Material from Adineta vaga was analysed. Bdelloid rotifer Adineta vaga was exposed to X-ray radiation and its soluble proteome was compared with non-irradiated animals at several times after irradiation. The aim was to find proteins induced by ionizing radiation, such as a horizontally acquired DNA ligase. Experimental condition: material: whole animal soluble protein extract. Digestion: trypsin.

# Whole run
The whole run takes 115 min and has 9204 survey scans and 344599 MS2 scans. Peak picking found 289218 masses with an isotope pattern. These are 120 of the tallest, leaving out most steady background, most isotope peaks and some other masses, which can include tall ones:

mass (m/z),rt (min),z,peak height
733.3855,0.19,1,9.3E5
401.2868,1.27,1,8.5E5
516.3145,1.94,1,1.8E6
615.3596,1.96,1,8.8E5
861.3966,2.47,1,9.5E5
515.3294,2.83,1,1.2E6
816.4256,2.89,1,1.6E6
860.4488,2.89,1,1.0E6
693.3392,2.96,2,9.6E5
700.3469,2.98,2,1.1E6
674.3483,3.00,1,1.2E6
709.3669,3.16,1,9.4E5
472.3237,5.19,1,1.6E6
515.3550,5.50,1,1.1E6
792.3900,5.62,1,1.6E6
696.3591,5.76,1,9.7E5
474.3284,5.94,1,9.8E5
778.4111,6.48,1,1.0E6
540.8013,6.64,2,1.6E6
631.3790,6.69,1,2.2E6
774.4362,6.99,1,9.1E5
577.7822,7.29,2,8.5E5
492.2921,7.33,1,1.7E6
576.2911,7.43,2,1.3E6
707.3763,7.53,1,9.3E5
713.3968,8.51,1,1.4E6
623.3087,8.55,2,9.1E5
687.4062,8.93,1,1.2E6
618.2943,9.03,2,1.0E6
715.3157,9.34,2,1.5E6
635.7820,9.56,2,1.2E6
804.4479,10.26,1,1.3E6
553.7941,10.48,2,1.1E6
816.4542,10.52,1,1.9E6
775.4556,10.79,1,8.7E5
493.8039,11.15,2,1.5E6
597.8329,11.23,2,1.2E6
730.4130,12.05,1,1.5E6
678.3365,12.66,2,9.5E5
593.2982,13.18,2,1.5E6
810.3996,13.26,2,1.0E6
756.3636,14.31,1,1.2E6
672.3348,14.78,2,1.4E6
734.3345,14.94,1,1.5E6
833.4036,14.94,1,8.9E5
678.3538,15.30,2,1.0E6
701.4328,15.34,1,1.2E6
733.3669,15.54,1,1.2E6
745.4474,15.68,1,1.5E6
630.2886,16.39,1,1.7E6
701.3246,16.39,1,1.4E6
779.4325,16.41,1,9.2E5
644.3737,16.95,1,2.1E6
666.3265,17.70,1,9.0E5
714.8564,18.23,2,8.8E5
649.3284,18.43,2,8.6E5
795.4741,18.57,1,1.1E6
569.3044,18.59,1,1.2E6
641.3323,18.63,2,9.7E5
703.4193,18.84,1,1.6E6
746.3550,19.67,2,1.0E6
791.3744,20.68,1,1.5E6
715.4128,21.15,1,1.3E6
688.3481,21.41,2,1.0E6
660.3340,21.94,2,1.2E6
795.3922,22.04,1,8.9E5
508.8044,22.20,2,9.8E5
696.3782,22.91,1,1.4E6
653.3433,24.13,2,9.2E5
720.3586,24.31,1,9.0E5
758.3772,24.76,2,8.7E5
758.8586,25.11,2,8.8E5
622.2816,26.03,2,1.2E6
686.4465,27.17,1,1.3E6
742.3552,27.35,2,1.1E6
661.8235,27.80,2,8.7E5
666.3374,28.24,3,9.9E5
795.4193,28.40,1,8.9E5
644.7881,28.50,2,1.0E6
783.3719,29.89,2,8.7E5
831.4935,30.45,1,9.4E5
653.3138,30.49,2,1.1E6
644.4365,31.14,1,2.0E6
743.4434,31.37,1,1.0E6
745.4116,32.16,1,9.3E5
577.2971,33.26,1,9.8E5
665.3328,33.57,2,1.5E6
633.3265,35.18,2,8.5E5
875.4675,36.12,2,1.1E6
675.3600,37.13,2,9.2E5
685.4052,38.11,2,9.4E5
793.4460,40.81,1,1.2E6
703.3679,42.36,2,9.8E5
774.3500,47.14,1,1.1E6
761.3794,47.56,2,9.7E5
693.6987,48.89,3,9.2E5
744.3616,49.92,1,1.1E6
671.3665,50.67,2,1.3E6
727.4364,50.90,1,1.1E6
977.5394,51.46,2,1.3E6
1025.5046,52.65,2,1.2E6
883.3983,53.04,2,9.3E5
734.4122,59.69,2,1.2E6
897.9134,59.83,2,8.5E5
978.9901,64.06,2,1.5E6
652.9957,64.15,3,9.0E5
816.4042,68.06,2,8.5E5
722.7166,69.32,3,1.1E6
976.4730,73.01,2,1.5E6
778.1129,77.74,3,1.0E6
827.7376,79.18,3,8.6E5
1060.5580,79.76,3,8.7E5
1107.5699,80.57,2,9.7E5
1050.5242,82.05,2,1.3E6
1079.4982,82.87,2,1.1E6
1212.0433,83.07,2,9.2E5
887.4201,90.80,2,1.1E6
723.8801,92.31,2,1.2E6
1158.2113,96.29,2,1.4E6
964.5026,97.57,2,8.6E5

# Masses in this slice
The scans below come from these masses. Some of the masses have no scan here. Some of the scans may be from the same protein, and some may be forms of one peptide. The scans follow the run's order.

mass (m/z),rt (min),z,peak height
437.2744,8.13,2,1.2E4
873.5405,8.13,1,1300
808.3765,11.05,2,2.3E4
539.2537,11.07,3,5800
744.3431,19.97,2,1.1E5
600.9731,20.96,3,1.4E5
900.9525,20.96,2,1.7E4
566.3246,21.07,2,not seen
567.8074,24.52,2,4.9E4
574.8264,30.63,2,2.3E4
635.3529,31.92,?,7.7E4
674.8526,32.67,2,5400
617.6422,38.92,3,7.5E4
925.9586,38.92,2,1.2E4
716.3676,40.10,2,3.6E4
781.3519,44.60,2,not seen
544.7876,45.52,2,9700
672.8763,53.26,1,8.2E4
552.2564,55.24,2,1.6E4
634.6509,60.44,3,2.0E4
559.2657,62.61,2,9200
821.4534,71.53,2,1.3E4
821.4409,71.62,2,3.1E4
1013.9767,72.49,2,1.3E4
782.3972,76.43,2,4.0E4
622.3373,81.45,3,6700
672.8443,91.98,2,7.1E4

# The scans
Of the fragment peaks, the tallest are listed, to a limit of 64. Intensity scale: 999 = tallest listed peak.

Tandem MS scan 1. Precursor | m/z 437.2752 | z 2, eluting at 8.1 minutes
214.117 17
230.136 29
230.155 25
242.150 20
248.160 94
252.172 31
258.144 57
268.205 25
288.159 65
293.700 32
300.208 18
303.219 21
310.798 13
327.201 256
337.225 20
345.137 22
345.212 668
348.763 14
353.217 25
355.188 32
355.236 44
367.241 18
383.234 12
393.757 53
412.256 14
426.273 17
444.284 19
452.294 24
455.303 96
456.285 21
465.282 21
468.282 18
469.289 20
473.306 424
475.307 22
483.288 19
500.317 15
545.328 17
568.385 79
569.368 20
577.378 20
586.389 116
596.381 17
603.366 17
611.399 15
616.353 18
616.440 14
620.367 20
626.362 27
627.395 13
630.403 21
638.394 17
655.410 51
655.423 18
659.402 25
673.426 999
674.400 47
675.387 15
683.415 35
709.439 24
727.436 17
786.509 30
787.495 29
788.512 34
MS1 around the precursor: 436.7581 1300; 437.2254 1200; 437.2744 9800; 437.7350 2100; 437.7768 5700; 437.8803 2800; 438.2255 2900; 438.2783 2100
Best match: SLSIKPTK (near certain, 98%)
Source protein: Uncharacterized protein (EDS130_LOCUS14607, A0A814GEU5, Adineta ricciae)
Assigned peaks: y6 (673.426), y3 (345.212), y4 (473.306), y3-H2O (327.201), y5 (586.389), y4-H2O (455.303), y2 (248.160), y5-H2O (568.385), b3 (288.159), y7++ (393.757), y6-H2O (655.410), y5++ (293.700), y7 (786.509), y4-NH3 (456.285), y5-NH3 (569.368), b7 (727.436), int. SIKP (426.273), b4-H2O (383.234)

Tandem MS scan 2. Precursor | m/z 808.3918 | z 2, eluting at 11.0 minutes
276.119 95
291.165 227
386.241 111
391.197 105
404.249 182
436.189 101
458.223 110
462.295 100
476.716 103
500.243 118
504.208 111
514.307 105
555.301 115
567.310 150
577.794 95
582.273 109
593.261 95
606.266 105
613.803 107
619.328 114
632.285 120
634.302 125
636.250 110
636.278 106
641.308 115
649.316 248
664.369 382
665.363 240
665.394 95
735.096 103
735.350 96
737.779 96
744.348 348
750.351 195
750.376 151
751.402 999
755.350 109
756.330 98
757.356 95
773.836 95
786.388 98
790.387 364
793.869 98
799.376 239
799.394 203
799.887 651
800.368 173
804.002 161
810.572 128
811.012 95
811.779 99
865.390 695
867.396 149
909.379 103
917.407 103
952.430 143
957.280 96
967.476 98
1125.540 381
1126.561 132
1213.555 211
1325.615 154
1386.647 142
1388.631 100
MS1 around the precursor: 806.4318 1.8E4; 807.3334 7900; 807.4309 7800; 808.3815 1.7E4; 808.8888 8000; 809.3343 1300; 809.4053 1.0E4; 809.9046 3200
Best match: KTSSSGTTDSPYLGSK (near certain, 99%)
Source protein: Uncharacterized protein (EDS130_LOCUS14607, A0A814GEU5, Adineta ricciae)
Assigned peaks: y7 (751.402), b9 (865.390), prec-NH3++ (799.887), y6 (664.369), y11 (1125.540), y15++ (744.348), b7 (649.316), y3 (291.165), prec-H2O++ (799.394), b8 (750.351), y4 (404.249), b13 (1325.615), y5 (567.310), b10 (952.430), y14 (1386.647), b7-NH3 (632.285), y13-H2O++ (641.308), y4-H2O (386.241), b10++ (476.716), y9 (967.476), b15++ (735.350), int. TSS (276.119)

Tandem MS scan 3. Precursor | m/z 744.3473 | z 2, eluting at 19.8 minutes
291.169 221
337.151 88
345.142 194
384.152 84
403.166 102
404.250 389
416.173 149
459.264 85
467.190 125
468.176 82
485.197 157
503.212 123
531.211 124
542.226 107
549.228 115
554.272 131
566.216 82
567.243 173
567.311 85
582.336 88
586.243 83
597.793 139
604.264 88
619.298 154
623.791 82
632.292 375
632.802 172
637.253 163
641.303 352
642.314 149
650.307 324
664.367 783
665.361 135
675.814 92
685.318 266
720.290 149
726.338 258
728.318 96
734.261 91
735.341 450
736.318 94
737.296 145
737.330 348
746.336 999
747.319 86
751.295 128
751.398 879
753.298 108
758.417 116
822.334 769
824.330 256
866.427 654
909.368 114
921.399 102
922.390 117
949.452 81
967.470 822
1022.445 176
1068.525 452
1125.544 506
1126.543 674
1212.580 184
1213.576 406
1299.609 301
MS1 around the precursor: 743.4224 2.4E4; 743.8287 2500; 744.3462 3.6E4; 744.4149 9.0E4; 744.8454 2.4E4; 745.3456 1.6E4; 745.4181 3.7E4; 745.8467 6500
Against scan 2, the neutral mass is about 128.09 Da lighter. Shared peaks include that scan's y3, y4, y5, y6, y7, y9 and y11. Moved by the same mass: scan 2's b9 to 737.296 (b8 here), b10 to 824.330 (b9 here).
Best match: TSSSGTTDSPYLGSK (near certain, 99%)
Source protein: Uncharacterized protein (EDS130_LOCUS14607, A0A814GEU5, Adineta ricciae)
Assigned peaks: y7 (751.398), y9 (967.470), y6 (664.367), y11 isotope (1126.543), y8 (866.427), y11 (1125.544), y10 (1068.525), prec-H2O++ (735.341), y4 (404.250), y13-H2O++ (641.303), y13++ (650.307), y13 (1299.609), y14-NH3++ (685.318), b9 (824.330), y3 (291.169), b4-H2O (345.142), y12 (1212.580), b8 (737.296), y12-H2O++ (597.793), y11-H2O++ (554.272), b6-H2O (503.212), b7-H2O (604.264), y5 (567.311), y9-H2O (949.452)

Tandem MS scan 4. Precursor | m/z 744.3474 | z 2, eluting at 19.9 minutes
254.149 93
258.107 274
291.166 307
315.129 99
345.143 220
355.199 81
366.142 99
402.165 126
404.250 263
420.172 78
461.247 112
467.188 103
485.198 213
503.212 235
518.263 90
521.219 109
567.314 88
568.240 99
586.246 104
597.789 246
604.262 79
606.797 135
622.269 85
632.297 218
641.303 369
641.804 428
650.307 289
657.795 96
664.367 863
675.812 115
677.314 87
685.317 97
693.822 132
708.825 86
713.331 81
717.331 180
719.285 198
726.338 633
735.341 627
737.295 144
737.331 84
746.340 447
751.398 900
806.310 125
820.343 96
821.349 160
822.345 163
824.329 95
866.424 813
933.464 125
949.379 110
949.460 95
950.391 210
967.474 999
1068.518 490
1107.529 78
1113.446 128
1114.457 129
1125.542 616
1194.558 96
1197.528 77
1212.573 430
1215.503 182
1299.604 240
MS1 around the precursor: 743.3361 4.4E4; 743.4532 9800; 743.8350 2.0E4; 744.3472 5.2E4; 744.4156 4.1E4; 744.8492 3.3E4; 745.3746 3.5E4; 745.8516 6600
The same precursor as scan 3 and at about the same time. The peaks in common include scan 3's y7, y8, y9, y10, y11, y12, y13 and y13++.
Best match: TSSSGTTDSPYLGSK (near certain, 99%)
Source protein: Uncharacterized protein (EDS130_LOCUS14607, A0A814GEU5, Adineta ricciae)
Assigned peaks: y9 (967.474), y7 (751.398), y6 (664.367), y8 (866.424), prec-H2O++ (735.341), y11 (1125.542), y10 (1068.518), y12 (1212.573), y13-H2O++ isotope (641.804), y13-H2O++ (641.303), y3 (291.166), y13++ (650.307), b3-H2O (258.107), y4 (404.250), y12-H2O++ (597.789), y13 (1299.604), b6-H2O (503.212), b4-H2O (345.143), b8-H2O (719.285), b8 (737.295), y12++ (606.797), y14++ (693.822), b5-H2O (402.165), b9-H2O (806.310), b6 (521.219), y12-H2O (1194.558), b9 (824.329), y9-H2O (949.460), int. PYLGS (518.263), y5 (567.314), b7 (622.269), b7-H2O (604.262), b5 (420.172), y11-H2O (1107.529), b12 (1197.528)

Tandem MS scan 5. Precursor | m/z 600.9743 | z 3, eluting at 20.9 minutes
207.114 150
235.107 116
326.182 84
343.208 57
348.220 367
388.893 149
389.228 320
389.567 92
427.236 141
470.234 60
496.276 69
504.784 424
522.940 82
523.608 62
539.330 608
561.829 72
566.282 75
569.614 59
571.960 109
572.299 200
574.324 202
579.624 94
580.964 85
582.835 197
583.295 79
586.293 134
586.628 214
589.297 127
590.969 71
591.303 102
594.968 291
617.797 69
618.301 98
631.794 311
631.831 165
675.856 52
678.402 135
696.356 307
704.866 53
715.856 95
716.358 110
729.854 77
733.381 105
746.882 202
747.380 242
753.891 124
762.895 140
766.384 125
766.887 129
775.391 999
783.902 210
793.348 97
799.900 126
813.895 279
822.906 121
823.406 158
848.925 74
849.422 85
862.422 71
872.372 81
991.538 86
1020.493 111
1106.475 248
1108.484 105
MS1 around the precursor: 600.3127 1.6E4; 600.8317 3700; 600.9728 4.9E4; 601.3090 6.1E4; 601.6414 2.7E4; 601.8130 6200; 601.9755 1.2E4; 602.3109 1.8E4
Best match: SFGTEDRPTDRPVPAR (near certain, 99%)
Source protein: Uncharacterized protein (EDS130_LOCUS14607, A0A814GEU5, Adineta ricciae)
Assigned peaks: y14-NH3++ (775.391), y5 (539.330), y9++ (504.784), y6++ (348.220), b11++ (631.794), y12-NH3++ (696.356), prec-H2O+++ (594.968), b15++ (813.895), b10 (1106.475), y13-NH3++ isotope (747.380), y14++ (783.902), y13-NH3++ (746.882), y10-NH3++ (574.324), y15+++ isotope (572.299), y10++ (582.835), y11-NH3++ (631.831), a2 (207.114), y6-NH3 (678.402), b2 (235.107), y15+++ (571.960), b7 (793.348), y9-NH3 (991.538), y15-NH3++ isotope (849.422), y3-NH3 (326.182), y14+++ (522.940), b13++ (729.854), y15-NH3++ (848.925), y9-NH3++ (496.276), int. DRPT (470.234), y3 (343.208), y12++ (704.866)

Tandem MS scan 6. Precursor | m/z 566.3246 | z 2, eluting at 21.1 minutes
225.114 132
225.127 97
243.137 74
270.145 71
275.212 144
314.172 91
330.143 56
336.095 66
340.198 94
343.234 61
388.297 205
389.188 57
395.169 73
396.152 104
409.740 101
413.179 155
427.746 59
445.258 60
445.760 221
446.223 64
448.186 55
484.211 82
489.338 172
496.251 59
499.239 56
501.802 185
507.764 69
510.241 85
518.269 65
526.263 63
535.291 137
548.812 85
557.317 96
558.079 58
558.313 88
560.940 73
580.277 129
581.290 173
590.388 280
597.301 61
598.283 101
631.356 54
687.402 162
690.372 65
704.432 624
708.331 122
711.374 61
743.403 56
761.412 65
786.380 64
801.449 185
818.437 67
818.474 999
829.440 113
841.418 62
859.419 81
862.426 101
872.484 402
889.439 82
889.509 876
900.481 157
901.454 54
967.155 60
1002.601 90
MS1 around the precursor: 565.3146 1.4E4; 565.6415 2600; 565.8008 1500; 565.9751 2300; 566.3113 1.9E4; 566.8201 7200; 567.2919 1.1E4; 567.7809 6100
Best match: [Acetyl]-SLANNTTLKK (near certain, 99%)
Source protein: Uncharacterized protein (EDS130_LOCUS14607, A0A814GEU5, Adineta ricciae)
Assigned peaks: y7 (818.474), y8 (889.509), y6 (704.432), y8-NH3 (872.484), y5 (590.388), y3 (388.297), y9++ (501.802), y7-NH3 (801.449), y4 (489.338), y6-NH3 (687.402), y2 (275.212), y7++ (409.740), b2-H2O (225.127), prec-H2O++ (557.317), b3 (314.172), y9 (1002.601), b2 (243.137), int. TLK (343.234), y8++ (445.258), int. NNT (330.143)

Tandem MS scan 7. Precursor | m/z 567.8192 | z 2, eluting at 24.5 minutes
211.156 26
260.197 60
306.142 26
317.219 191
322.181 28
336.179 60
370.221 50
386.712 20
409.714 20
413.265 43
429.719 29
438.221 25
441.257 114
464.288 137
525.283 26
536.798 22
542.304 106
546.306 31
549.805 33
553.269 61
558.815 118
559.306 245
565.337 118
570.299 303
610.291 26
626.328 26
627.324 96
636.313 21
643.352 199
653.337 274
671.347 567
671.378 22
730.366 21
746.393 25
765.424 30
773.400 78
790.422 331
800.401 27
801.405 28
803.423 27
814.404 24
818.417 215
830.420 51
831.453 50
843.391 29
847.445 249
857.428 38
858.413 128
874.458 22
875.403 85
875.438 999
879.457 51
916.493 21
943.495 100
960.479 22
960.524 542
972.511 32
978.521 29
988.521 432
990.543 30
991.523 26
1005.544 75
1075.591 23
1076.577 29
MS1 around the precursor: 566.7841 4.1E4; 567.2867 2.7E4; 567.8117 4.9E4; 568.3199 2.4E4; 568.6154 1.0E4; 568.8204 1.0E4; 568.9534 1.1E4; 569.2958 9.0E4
Best match: RVNAETFGLK (near certain, 99%)
Source protein: Uncharacterized protein (EDS130_LOCUS14607, A0A814GEU5, Adineta ricciae)
Assigned peaks: b8 (875.438), b6 (671.347), y9-H2O (960.524), b9 (988.521), a7 (790.422), b5 (570.299), b6-H2O (653.337), a8 (847.445), prec-NH3++ (559.306), b7 (818.417), a6 (643.352), y3 (317.219), y4 (464.288), b8-NH3 (858.413), prec-H2O++ (558.815), y5 (565.337), b4 (441.257), a5 (542.304), b5-NH3 (553.269), y2 (260.197), b6++ (336.179), y8 (879.457), b3 (370.221), a4 (413.265), b8-H2O (857.428), y7 (765.424), y9 (978.521), b7-H2O isotope (801.405), b7-H2O (800.401), b8++ (438.221), b7++ (409.714)

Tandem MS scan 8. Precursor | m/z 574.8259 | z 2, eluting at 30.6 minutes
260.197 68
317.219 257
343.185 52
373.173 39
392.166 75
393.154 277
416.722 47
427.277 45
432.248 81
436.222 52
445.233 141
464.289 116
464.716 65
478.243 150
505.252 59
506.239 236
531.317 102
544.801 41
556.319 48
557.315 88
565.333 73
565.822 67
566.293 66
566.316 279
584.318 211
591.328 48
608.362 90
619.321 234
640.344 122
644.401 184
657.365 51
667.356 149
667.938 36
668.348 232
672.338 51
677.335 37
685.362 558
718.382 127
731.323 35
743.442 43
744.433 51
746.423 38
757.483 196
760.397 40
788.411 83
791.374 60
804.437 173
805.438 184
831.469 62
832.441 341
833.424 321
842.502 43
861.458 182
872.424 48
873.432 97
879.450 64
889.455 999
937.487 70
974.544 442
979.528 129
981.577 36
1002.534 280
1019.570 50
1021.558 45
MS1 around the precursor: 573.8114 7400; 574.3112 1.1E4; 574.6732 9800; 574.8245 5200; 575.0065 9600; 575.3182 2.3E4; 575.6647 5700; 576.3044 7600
Best match: RINAETFGLK (near certain, 99%)
Source protein: a variant or close relative of Uncharacterized protein (EDS130_LOCUS14607, A0A814GEU5, Adineta ricciae)
Assigned peaks: b8 (889.455), b6 (685.362), y9-H2O (974.544), b7 (832.441), b9 (1002.534), prec-NH3++ (566.316), y3 (317.219), b6-NH3 (668.348), b5 (584.318), y8-H2O (861.458), a7 (804.437), b6-H2O (667.356), b8++ (445.233), y4 (464.289), y5 (565.333), y2 (260.197), prec-H2O++ (565.822), b5-H2O (566.293), y8 (879.450), b8-H2O++ (436.222), b6++ (343.185), a6 (657.365), a5 (556.319), b8-NH3 (872.424), b7++ (416.722)

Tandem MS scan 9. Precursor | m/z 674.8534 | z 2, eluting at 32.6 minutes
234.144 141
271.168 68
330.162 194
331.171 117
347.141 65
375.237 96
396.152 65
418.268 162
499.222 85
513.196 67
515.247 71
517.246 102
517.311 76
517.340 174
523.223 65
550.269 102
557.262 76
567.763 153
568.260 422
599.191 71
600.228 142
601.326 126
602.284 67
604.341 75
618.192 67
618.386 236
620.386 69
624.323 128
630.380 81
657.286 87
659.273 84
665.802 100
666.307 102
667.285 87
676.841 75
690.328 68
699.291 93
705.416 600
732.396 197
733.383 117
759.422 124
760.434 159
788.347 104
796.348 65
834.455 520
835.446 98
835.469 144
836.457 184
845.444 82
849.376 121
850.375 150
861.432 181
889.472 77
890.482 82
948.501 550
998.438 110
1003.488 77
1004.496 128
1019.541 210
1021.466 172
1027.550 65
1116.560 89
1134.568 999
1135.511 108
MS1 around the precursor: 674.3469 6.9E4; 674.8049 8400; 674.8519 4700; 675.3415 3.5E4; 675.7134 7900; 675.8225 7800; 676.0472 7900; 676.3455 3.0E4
Best match: TIDANESTVALSK (near certain, 99%)
Source protein: Uncharacterized protein (EDS130_LOCUS14607, A0A814GEU5, Adineta ricciae)
Assigned peaks: y11 (1134.568), y7 (705.416), y9 (948.501), y8 (834.455), y6 (618.386), y10 (1019.541), b3 (330.162), y5 (517.340), y4 (418.268), y2 (234.144), y12++ (624.323), y11-H2O (1116.560), b5 (515.247)

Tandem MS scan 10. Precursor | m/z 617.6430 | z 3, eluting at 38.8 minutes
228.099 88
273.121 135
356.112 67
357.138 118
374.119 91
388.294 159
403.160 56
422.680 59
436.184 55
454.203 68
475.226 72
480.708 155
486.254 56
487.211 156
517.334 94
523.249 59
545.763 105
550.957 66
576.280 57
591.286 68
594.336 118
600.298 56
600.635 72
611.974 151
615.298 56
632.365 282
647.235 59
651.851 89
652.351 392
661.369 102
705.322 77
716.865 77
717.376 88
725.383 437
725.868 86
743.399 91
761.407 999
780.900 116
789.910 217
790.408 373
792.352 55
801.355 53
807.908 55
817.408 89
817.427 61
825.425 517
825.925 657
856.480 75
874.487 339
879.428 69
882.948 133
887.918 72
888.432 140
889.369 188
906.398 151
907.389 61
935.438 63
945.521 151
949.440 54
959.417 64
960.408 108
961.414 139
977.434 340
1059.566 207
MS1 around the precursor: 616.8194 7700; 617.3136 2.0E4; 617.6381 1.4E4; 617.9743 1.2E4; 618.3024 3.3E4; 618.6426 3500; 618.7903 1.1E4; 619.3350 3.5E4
Best match: SNAEFDKNAIEDEIKK (likely, 65%) / SNAEFDKNAIEDELKK (long shot, 35%)
Source protein: Uncharacterized protein (EDS130_LOCUS14607, A0A814GEU5, Adineta ricciae)
Assigned peaks, assuming the first: y6 (761.407), y14++ isotope (825.925), y14++ (825.425), y12++ (725.383), y13++ isotope (790.408), b9 (977.434), y7 (874.487), y5 (632.365), y13++ (789.910), y9 (1059.566), b8-NH3 (889.369), y3 (388.294), b9-NH3++ (480.708), b8 (906.398), prec-NH3+++ (611.974), y8 (945.521), b3 (273.121), y10++ (594.336), y13-H2O++ (780.900), b9-NH3 (960.408), b10++ (545.763), y4 (517.334), int. EDE (374.119), y6-H2O (743.399), y11++ (651.851), y12-NH3++ (716.865), y7-H2O (856.480), int. EDE-H2O (356.112), b9-H2O (959.417), b6-NH3 (647.235), int. DEIK (486.254), b7 (792.352), a9 (949.440)

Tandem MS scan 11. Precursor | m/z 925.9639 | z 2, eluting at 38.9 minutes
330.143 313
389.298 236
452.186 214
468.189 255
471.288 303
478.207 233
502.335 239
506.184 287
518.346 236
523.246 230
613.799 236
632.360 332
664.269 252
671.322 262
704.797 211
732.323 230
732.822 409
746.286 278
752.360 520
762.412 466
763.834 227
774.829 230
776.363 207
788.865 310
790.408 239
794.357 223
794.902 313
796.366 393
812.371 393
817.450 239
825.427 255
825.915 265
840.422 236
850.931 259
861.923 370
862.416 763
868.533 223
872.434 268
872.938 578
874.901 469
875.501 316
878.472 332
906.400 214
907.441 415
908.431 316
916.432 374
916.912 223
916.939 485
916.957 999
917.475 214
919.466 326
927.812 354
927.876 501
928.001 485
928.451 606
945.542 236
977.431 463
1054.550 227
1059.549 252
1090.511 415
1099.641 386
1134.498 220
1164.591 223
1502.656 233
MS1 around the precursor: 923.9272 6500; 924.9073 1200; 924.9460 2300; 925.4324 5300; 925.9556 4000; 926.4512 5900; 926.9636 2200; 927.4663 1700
Best match: SNAEFDKNAIEDEIKK (likely, 65%) / SNAEFDKNAIEDELKK (long shot, 35%)
Source protein: Uncharacterized protein (EDS130_LOCUS14607, A0A814GEU5, Adineta ricciae)
Assigned peaks, assuming the first: prec-H2O++ (916.957), b9 (977.431), b10 (1090.511), b13++ isotope (732.822), y5 (632.360), b14++ (788.865), y14++ (825.427), b6 (664.269), y9 (1059.549), y8 (945.542), b13++ (732.323), b8 (906.400)

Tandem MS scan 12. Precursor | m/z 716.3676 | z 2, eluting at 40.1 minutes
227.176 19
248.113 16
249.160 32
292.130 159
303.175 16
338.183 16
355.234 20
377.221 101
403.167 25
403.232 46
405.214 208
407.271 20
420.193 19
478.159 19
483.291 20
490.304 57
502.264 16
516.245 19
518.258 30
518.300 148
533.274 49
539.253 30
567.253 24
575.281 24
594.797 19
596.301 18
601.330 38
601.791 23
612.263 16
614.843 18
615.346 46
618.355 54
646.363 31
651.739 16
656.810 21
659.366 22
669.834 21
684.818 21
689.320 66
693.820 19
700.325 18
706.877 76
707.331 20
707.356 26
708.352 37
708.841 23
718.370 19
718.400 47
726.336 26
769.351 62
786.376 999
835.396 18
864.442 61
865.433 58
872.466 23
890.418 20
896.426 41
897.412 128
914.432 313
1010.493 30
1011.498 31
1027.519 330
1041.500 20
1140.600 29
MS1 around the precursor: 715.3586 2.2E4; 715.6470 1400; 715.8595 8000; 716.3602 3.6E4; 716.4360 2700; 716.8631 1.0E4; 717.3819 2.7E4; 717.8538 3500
Best match: GAYILQPNGDVER (near certain, 99%)
Source protein: Radial spoke head protein 9 homolog (IZO911_LOCUS30037, A0A814YCP5, Adineta steineri)
Assigned peaks: y7 (786.376), y9 (1027.519), y8 (914.432), b4 (405.214), b3 (292.130), b5 (518.300), y8-NH3 (897.412), a4 (377.221), y6 (689.320), y7-NH3 (769.351), a5 (490.304), y3 (403.232), y8-H2O (896.426), b10-H2O (1011.498), b6 (646.363), y4 (518.258), y9-NH3 (1010.493), y10 (1140.600), prec-H2O++ (707.356), y5 (575.281), int. ILQ (355.234), int. IL (227.176), int. PNGDVE (612.263)

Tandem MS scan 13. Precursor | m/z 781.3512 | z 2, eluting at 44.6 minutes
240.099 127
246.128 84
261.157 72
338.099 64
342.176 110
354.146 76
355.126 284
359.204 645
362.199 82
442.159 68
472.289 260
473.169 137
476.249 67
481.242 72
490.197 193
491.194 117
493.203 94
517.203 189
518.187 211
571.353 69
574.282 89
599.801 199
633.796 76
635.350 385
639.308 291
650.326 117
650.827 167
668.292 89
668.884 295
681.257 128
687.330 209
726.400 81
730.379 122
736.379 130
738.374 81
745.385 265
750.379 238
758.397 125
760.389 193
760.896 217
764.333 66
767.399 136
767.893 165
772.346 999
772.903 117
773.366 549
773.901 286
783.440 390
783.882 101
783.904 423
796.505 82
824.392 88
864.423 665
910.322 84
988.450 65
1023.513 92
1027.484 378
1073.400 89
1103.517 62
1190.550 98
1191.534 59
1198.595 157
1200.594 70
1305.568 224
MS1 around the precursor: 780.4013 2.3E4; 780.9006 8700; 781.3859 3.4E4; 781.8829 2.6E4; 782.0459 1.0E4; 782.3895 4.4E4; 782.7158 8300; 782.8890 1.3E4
Best match: QQDYYNDYLPSR (near certain, 99%)
Source protein: Uncharacterized protein (EDS130_LOCUS14607, A0A814GEU5, Adineta ricciae)
Assigned peaks: prec-H2O++ (772.346), y7 (864.423), y3 (359.204), y5 (635.350), y8 (1027.484), b3-NH3 (355.126), y4 (472.289), y6 (750.379), y10 (1305.568), b4-NH3 (518.187), b4-H2O (517.203), b5-NH3 (681.257), b2-NH3 (240.099), y3-NH3 (342.176), y9 (1190.550), b7-NH3 (910.322), int. DYY (442.159)

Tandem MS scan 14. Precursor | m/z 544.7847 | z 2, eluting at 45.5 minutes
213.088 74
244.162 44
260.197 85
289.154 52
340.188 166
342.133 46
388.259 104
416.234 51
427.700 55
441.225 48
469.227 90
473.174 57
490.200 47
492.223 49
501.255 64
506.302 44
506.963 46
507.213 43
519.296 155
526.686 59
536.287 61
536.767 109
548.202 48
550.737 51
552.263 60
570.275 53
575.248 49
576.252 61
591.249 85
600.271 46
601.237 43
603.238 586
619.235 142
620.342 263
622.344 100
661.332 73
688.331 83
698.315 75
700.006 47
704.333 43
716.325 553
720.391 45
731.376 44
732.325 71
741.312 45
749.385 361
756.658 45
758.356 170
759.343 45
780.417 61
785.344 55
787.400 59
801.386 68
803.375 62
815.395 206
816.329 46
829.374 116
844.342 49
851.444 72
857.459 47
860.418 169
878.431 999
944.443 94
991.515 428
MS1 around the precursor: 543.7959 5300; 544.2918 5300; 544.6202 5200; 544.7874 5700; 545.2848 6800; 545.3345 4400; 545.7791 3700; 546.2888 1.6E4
Best match: IPEETFGAPK (very likely, 90%) / PIEETFGAPK (long shot, 10%)
Source protein: Splicing factor 3B subunit 3 (EDS130_LOCUS5454, A0A813TTW7, Adineta ricciae)
Assigned peaks, assuming the first: y8 (878.431), y7 (749.385), y6 (620.342), y8-H2O (860.418), b3 (340.188), y5 (519.296), b4 (469.227), b5-H2O (552.263), b5 (570.275), y2 (244.162), y7-H2O (731.376), int. EETF (507.213)

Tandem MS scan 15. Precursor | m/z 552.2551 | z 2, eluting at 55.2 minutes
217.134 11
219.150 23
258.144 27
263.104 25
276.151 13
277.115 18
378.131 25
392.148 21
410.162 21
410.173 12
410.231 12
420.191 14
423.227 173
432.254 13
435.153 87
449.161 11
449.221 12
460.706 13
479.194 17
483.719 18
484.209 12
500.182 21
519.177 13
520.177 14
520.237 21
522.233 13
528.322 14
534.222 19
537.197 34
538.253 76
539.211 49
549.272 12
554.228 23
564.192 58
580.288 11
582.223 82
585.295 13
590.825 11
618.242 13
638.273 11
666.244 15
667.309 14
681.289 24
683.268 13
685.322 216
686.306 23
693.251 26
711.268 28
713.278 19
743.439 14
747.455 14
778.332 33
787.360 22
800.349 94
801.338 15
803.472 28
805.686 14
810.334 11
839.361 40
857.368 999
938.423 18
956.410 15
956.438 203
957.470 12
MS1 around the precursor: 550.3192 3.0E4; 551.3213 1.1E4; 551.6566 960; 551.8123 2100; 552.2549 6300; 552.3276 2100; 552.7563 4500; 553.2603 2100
Best match: FVGDFDFEK (near certain, 99%)
Source protein: Uncharacterized protein (EDS130_LOCUS14607, A0A814GEU5, Adineta ricciae)
Assigned peaks: y7 (857.368), y5 (685.322), y8 (956.438), y3 (423.227), y6 (800.349), int. GDFD (435.153), y4 (538.253), int. FDFE (539.211), y7-H2O (839.361), y2-H2O (258.144), int. DF (263.104), int. DFD (378.131), b6 (681.289), a2 (219.150), y4-H2O (520.237), int. DFE (392.148), y8-H2O (938.423), y5-H2O (667.309), int. FDF (410.173)

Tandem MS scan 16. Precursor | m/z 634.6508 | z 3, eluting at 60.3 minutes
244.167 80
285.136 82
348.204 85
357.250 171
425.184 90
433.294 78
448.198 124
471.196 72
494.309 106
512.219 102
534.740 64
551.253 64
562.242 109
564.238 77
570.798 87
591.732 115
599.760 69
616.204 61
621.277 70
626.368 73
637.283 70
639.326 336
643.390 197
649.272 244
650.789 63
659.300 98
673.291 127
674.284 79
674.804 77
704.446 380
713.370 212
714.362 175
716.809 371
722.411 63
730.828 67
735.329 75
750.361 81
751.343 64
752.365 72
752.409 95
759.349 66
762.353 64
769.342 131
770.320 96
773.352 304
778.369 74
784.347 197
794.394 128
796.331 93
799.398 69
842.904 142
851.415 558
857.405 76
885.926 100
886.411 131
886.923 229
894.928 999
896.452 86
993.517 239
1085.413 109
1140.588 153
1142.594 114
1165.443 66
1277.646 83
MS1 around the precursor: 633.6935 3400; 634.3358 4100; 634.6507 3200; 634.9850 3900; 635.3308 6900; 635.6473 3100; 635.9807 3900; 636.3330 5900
Best match: LSNYFHFC[Carbamidomethyl]EPIHLPK (near certain, 99%)
Source protein: Radial spoke head protein 9 homolog (IZO911_LOCUS30037, A0A814YCP5, Adineta steineri)
Assigned peaks: y14++ (894.928), y13++ (851.415), y6 (704.446), y10++ (639.326), b12++ (773.352), y8 (993.517), y3 (357.250), y9 (1140.588), y13-NH3++ (842.904), y14-NH3++ (886.411), y12++ (794.394), int. YFH (448.198), int. NYFH (562.242), y4 (494.309), y14-H2O++ (885.926), int. NYF (425.184), y9++ (570.798), int. PIH (348.204), y10 (1277.646), int. FH (285.136), y2 (244.167), b9++ (599.760), b6 (762.353)

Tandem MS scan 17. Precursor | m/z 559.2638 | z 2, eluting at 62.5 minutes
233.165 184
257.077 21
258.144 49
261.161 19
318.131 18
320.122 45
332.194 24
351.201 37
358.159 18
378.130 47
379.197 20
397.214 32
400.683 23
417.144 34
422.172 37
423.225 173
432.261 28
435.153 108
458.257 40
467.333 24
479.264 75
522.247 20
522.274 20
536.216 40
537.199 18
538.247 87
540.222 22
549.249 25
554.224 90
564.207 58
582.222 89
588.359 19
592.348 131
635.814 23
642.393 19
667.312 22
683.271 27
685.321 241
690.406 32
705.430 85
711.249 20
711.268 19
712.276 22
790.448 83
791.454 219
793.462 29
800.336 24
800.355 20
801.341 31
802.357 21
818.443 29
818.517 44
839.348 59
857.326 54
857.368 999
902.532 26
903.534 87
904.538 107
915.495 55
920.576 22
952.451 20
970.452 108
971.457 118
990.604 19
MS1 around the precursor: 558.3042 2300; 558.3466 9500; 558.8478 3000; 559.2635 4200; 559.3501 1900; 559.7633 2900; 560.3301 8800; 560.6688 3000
Best match: FIGDFDFEK (near certain, 99%)
Source protein: a variant or close relative of Uncharacterized protein (EDS130_LOCUS14607, A0A814GEU5, Adineta ricciae)
Assigned peaks: y7 (857.368), y5 (685.321), a2 (233.165), y3 (423.225), y8 isotope (971.457), y8 (970.452), int. GDFD (435.153), y4 (538.247), y7-H2O (839.348), y2-H2O (258.144), int. DFD (378.130), y6++ (400.683), y5-H2O (667.312), y6 (800.355), y8-H2O (952.451), b2 (261.161)

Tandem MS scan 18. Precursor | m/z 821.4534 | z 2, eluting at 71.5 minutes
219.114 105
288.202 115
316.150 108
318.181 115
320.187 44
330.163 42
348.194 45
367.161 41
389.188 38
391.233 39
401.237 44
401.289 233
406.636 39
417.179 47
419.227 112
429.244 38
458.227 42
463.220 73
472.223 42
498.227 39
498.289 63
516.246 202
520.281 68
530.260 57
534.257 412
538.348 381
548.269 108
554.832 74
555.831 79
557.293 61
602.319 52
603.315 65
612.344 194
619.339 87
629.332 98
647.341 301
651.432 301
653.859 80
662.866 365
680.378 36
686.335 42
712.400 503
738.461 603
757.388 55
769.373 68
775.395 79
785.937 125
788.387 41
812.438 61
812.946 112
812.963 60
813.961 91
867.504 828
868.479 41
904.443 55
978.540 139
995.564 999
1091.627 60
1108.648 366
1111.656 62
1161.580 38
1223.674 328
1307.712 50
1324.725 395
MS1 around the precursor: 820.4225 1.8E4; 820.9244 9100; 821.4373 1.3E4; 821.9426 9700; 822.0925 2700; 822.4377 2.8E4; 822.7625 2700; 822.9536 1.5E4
Best match: AFVTDIQESIHILR (near certain, 99%)
Source protein: Splicing factor 3B subunit 3 (EDS130_LOCUS5454, A0A813TTW7, Adineta ricciae)
Assigned peaks: y8 (995.564), y7 (867.504), y6 (738.461), y12++ (712.400), b5 (534.257), y11 (1324.725), y4 (538.348), y9 (1108.648), y11++ (662.866), y10 (1223.674), b6 (647.341), y5 (651.432), y3 (401.289), b5-H2O (516.246), y10++ (612.344), y8-NH3 (978.540), y13++ (785.937), b3 (318.181), y2 (288.202), b4 (419.227), prec-NH3++ (812.946), int. VTD (316.150), b2 (219.114), b6-H2O (629.332), y11-H2O++ (653.859), b7 (775.395), y9++ (554.832), int. FVTD (463.220), y8++ (498.289), prec-H2O++ (812.438), y9-NH3 (1091.627), b7-H2O (757.388), b8 (904.443), y11-NH3 (1307.712), int. FVT (348.194), int. TDIQ (458.227), a4 (391.233)

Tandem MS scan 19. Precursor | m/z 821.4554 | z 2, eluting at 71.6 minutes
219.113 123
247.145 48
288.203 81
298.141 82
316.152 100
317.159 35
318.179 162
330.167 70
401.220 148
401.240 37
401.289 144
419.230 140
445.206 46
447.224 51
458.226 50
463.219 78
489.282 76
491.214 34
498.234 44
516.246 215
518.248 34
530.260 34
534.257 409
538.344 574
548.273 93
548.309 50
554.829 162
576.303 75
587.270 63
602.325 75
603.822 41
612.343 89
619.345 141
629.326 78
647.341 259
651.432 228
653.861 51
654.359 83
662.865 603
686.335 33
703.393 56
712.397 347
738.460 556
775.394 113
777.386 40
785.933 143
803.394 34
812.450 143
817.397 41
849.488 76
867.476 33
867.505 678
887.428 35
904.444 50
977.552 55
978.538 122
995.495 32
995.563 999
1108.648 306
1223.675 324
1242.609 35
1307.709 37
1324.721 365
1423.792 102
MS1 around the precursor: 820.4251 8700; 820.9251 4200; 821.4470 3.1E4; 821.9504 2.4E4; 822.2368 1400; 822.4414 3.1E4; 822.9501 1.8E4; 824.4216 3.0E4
The same precursor as scan 18 and at about the same time. Recurring here: scan 18's y9, y9++, y10, y10++, y11, y11++, y12++ and y13++.
Best match: AFVTDIQESIHILR (near certain, 99%)
Source protein: Splicing factor 3B subunit 3 (EDS130_LOCUS5454, A0A813TTW7, Adineta ricciae)
Assigned peaks: y8 (995.563), y7 (867.505), y11++ (662.865), y4 (538.344), y6 (738.460), b5 (534.257), y11 (1324.721), y12++ (712.397), y10 (1223.675), y9 (1108.648), b6 (647.341), y5 (651.432), b5-H2O (516.246), b3 (318.179), y9++ (554.829), b4-H2O (401.220), y3 (401.289), y13++ (785.933), prec-H2O++ (812.450), a6 (619.345), b4 (419.230), b2 (219.113), y8-NH3 (978.538), b7 (775.394), y12 (1423.792), int. VTD (316.152), y10++ (612.343), int. VTD-H2O (298.141), y2 (288.203), b6-H2O (629.326), int. FVTD (463.219), y7-H2O (849.488), y8-H2O++ (489.282), int. TDI (330.167), y12-H2O++ (703.393), y8-H2O (977.552), y11-H2O++ (653.861), int. TDIQ (458.226), b8 (904.444), int. FV (247.145), y10-NH3++ (603.822)

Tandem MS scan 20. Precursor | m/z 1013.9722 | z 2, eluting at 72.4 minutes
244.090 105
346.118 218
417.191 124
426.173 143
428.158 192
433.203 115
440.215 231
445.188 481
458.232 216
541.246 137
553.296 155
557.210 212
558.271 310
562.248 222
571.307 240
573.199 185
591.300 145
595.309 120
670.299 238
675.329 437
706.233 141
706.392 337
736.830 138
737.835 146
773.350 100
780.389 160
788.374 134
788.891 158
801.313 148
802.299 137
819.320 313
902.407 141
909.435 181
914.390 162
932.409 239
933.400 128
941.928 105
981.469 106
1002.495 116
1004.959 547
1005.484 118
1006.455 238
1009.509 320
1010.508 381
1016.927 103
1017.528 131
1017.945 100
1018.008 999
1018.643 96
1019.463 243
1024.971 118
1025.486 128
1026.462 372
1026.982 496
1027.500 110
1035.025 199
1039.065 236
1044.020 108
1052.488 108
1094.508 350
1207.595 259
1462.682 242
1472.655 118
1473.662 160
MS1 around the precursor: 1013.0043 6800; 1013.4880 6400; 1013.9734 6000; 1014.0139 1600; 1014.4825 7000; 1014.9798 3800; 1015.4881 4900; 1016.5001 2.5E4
Best match: SHSGGMIYC[Carbamidomethyl]FLVLENGDK (very likely, 90%)
Source protein: Splicing factor 3B subunit 3 (EDS130_LOCUS5454, A0A813TTW7, Adineta ricciae)
Assigned peaks: prec-H2O++ (1004.959), y6 (675.329), b17-NH3++ (932.409), b7 (670.299), y5 (562.248), b6 (557.210), b5 (426.173), y9-NH3 (1017.528), y4 (433.203)
Further peaks fit a co-eluting peptide: DQMSEDLINAENAYADVK (2+, m/z 1013.47): b2 (244.090), y5 (595.309), b6 (706.233), y7 (780.389), b7 (819.320), y8 (909.435), y10 (1094.508), y11 (1207.595)

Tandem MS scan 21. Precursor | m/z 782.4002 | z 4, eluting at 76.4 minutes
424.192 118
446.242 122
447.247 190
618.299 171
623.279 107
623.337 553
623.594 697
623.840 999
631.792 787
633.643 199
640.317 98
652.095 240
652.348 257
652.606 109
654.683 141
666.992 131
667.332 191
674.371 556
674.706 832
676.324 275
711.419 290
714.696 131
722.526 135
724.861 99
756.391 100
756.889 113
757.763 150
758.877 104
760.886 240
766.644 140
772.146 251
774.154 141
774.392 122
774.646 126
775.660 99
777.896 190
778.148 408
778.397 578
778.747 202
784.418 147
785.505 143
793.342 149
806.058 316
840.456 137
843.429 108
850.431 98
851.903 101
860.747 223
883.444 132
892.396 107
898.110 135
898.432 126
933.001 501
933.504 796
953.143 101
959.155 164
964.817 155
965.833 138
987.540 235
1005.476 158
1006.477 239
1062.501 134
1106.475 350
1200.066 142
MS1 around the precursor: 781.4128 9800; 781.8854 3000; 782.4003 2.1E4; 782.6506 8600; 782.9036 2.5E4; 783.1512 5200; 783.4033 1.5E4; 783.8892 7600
Compared with scan 5, the neutral mass is about 1325.67 Da heavier. Recurring here: that scan's b7, b10 and b11++. Shifted by that mass, divided by the ion's charge: scan 5's y14+++ to 964.817 (y24+++ here).
Best match: SFGTEDRPTDRPVPARDEIFEYIIFR (very likely, 90%)
Source protein: Uncharacterized protein (EDS130_LOCUS14607, A0A814GEU5, Adineta ricciae)
Assigned peaks: y16+++ isotope (674.706), y15++ isotope (933.504), b11++ (631.792), prec-NH3++++ isotope (778.397), y16+++ (674.371), y15++ (933.001), prec-NH3++++ (778.148), b10 (1106.475), b21+++ (806.058), y5 (711.419), b18+++ (676.324), y19+++ (778.747), prec-H2O++++ (777.896), b18-NH3++ (1005.476), y24+++ (964.817), b7 (793.342), b21-NH3++ (1200.066), y6 (840.456), b23+++ (898.110), b11-NH3++ (623.279)

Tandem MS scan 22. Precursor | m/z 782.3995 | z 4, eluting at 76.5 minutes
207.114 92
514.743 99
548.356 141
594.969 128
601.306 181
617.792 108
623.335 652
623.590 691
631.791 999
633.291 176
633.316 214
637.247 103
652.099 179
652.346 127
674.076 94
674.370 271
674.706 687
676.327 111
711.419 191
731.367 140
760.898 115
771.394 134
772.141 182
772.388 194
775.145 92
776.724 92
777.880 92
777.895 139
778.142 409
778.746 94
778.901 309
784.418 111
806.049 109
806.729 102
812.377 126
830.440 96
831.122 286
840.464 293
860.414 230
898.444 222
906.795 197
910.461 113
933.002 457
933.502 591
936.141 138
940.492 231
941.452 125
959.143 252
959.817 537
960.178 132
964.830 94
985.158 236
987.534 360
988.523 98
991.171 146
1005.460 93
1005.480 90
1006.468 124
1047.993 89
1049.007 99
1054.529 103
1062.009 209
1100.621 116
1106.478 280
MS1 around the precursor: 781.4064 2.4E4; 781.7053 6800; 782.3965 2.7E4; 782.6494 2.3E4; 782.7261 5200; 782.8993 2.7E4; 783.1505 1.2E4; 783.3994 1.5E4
The same precursor as scan 21 and at about the same time. Recurring here: that scan's b18+++, b21+++, y5, y6, y15++, y16+++, y19+++ and y24+++.
Best match: SFGTEDRPTDRPVPARDEIFEYIIFR (very likely, 90%)
Source protein: Uncharacterized protein (EDS130_LOCUS14607, A0A814GEU5, Adineta ricciae)
Assigned peaks: b11++ (631.791), y15++ isotope (933.502), y15++ (933.002), prec-NH3++++ (778.142), y7 (987.534), y6 (840.464), b10 (1106.478), y16+++ (674.370), b22+++ (860.414), b17+++ (633.316), b19-NH3++ (1062.009), y5 (711.419), y4 (548.356), prec-H2O++++ (777.895), b16+++ (594.969), y8 (1100.621), b18+++ (676.327), b21+++ (806.049), b6 (637.247), y19+++ (778.746), y24+++ (964.830), b18-NH3++ (1005.460), a2 (207.114)

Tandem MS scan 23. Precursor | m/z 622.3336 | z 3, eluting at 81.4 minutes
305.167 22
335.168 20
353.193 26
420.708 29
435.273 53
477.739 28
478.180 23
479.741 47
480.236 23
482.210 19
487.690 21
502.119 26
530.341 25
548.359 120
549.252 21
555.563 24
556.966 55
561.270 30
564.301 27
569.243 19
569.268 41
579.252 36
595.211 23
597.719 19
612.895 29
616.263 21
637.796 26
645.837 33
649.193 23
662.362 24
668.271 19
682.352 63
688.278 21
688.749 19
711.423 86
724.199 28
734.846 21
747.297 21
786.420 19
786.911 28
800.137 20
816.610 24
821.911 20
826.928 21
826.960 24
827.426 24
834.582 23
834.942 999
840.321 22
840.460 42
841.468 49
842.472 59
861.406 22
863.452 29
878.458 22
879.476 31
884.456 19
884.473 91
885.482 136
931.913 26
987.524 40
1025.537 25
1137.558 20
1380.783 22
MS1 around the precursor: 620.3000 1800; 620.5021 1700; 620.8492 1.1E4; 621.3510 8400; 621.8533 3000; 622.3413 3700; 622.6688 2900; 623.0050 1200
Against scan 22, this peptide measures about 1261.59 Da lighter. The peaks in common include scan 22's y4, y5, y6 and y7.
Best match: PVPARDEIFEYIIFR (near certain, 99%)
Source protein: Uncharacterized protein (EDS130_LOCUS14607, A0A814GEU5, Adineta ricciae)
Assigned peaks: y13++ (834.942), y4 (548.359), y14++ (884.473), y5 (711.423), int. PARDEI (682.352), y13+++ (556.966), y3 (435.273), y6 (840.460), int. PARDE (569.268), y7 (987.524), b9 (1025.537), y4-H2O (530.341), b8 (878.458), b10-NH3 (1137.558), y12++ (786.420)

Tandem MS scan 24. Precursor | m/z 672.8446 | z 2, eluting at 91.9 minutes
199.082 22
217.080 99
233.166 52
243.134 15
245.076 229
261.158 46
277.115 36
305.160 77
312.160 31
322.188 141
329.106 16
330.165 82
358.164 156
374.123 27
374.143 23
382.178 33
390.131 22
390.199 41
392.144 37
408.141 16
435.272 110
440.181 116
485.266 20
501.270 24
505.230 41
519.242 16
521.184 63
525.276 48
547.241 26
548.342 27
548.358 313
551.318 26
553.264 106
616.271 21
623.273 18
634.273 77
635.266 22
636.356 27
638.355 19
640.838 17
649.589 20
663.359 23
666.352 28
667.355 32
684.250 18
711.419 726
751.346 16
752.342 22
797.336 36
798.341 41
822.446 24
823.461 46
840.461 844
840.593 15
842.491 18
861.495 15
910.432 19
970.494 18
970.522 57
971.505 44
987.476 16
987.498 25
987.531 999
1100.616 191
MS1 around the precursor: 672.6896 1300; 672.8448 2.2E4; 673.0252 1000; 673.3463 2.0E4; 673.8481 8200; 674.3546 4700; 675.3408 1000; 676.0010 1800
Relative to scan 23, the neutral mass is about 520.30 Da lighter. Shared peaks include that scan's y3, y4, y5, y6 and y7. Shifted by that mass: scan 23's b9 to 505.230 (b4 here).
Best match: DEIFEYIIFR (near certain, 99%)
Source protein: Uncharacterized protein (EDS130_LOCUS14607, A0A814GEU5, Adineta ricciae)
Assigned peaks: y7 (987.531), y6 (840.461), y5 (711.419), y4 (548.358), b2 (245.076), y8 (1100.616), b3 (358.164), y2 (322.188), int. FEY (440.181), y3 (435.272), int. IFEY (553.264), a2 (217.080), a3 (330.165), y2-NH3 (305.160), b5 (634.273), int. IF-CO (233.166), int. IF (261.158), b4 (505.230), b6 (797.336), y6-H2O (822.446), y7-H2O++ (485.266), y7-NH3 (970.494), int. EIFE (519.242), int. EI (243.134)

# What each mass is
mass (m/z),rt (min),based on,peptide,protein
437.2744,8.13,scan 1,SLSIKPTK,Uncharacterized protein (A0A814GEU5)
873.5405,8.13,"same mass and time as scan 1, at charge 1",SLSIKPTK,Uncharacterized protein (A0A814GEU5)
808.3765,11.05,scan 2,KTSSSGTTDSPYLGSK,Uncharacterized protein (A0A814GEU5)
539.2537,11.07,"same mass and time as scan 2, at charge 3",KTSSSGTTDSPYLGSK,Uncharacterized protein (A0A814GEU5)
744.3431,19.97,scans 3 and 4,TSSSGTTDSPYLGSK,Uncharacterized protein (A0A814GEU5)
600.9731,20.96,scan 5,SFGTEDRPTDRPVPAR,Uncharacterized protein (A0A814GEU5)
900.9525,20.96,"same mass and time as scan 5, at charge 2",SFGTEDRPTDRPVPAR,Uncharacterized protein (A0A814GEU5)
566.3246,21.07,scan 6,[Acetyl]-SLANNTTLKK,Uncharacterized protein (A0A814GEU5)
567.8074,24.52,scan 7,RVNAETFGLK,Uncharacterized protein (A0A814GEU5)
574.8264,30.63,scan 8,RINAETFGLK,a variant or close relative of Uncharacterized protein (A0A814GEU5)
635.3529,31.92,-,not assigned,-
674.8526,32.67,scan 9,TIDANESTVALSK,Uncharacterized protein (A0A814GEU5)
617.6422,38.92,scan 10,SNAEFDKNAIEDEIKK (I or L uncertain),Uncharacterized protein (A0A814GEU5)
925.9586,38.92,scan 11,SNAEFDKNAIEDEIKK (I or L uncertain),Uncharacterized protein (A0A814GEU5)
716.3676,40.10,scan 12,GAYILQPNGDVER,Radial spoke head protein 9 homolog (A0A814YCP5)
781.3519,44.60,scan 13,QQDYYNDYLPSR,Uncharacterized protein (A0A814GEU5)
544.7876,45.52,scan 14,IPEETFGAPK,Splicing factor 3B subunit 3 (A0A813TTW7)
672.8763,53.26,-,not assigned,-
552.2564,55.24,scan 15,FVGDFDFEK,Uncharacterized protein (A0A814GEU5)
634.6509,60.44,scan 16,LSNYFHFC[Carbamidomethyl]EPIHLPK,Radial spoke head protein 9 homolog (A0A814YCP5)
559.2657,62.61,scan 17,FIGDFDFEK,a variant or close relative of Uncharacterized protein (A0A814GEU5)
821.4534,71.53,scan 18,AFVTDIQESIHILR,Splicing factor 3B subunit 3 (A0A813TTW7)
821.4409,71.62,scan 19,AFVTDIQESIHILR,Splicing factor 3B subunit 3 (A0A813TTW7)
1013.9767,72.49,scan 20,SHSGGMIYC[Carbamidomethyl]FLVLENGDK,Splicing factor 3B subunit 3 (A0A813TTW7)
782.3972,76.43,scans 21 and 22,SFGTEDRPTDRPVPARDEIFEYIIFR,Uncharacterized protein (A0A814GEU5)
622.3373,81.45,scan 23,PVPARDEIFEYIIFR,Uncharacterized protein (A0A814GEU5)
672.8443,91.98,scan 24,DEIFEYIIFR,Uncharacterized protein (A0A814GEU5)

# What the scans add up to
- Scans 1, 2, 3, 4, 5, 6, 7, 8, 9, 10, 11, 13, 15, 17, 21, 22, 23 and 24: 15 peptides of Uncharacterized protein (EDS130_LOCUS14607, A0A814GEU5, Adineta ricciae) or of its close relatives.
- Scans 12 and 16: 2 peptides of Radial spoke head protein 9 homolog (IZO911_LOCUS30037, A0A814YCP5, Adineta steineri). These scans cover residues 160-172 and 187-201 of its 278 residues.
- Scans 14, 18, 19 and 20: 3 peptides of Splicing factor 3B subunit 3 (EDS130_LOCUS5454, A0A813TTW7, Adineta ricciae). These scans cover residues 1399-1408, 1471-1488 and 1552-1565 of its 1769 residues.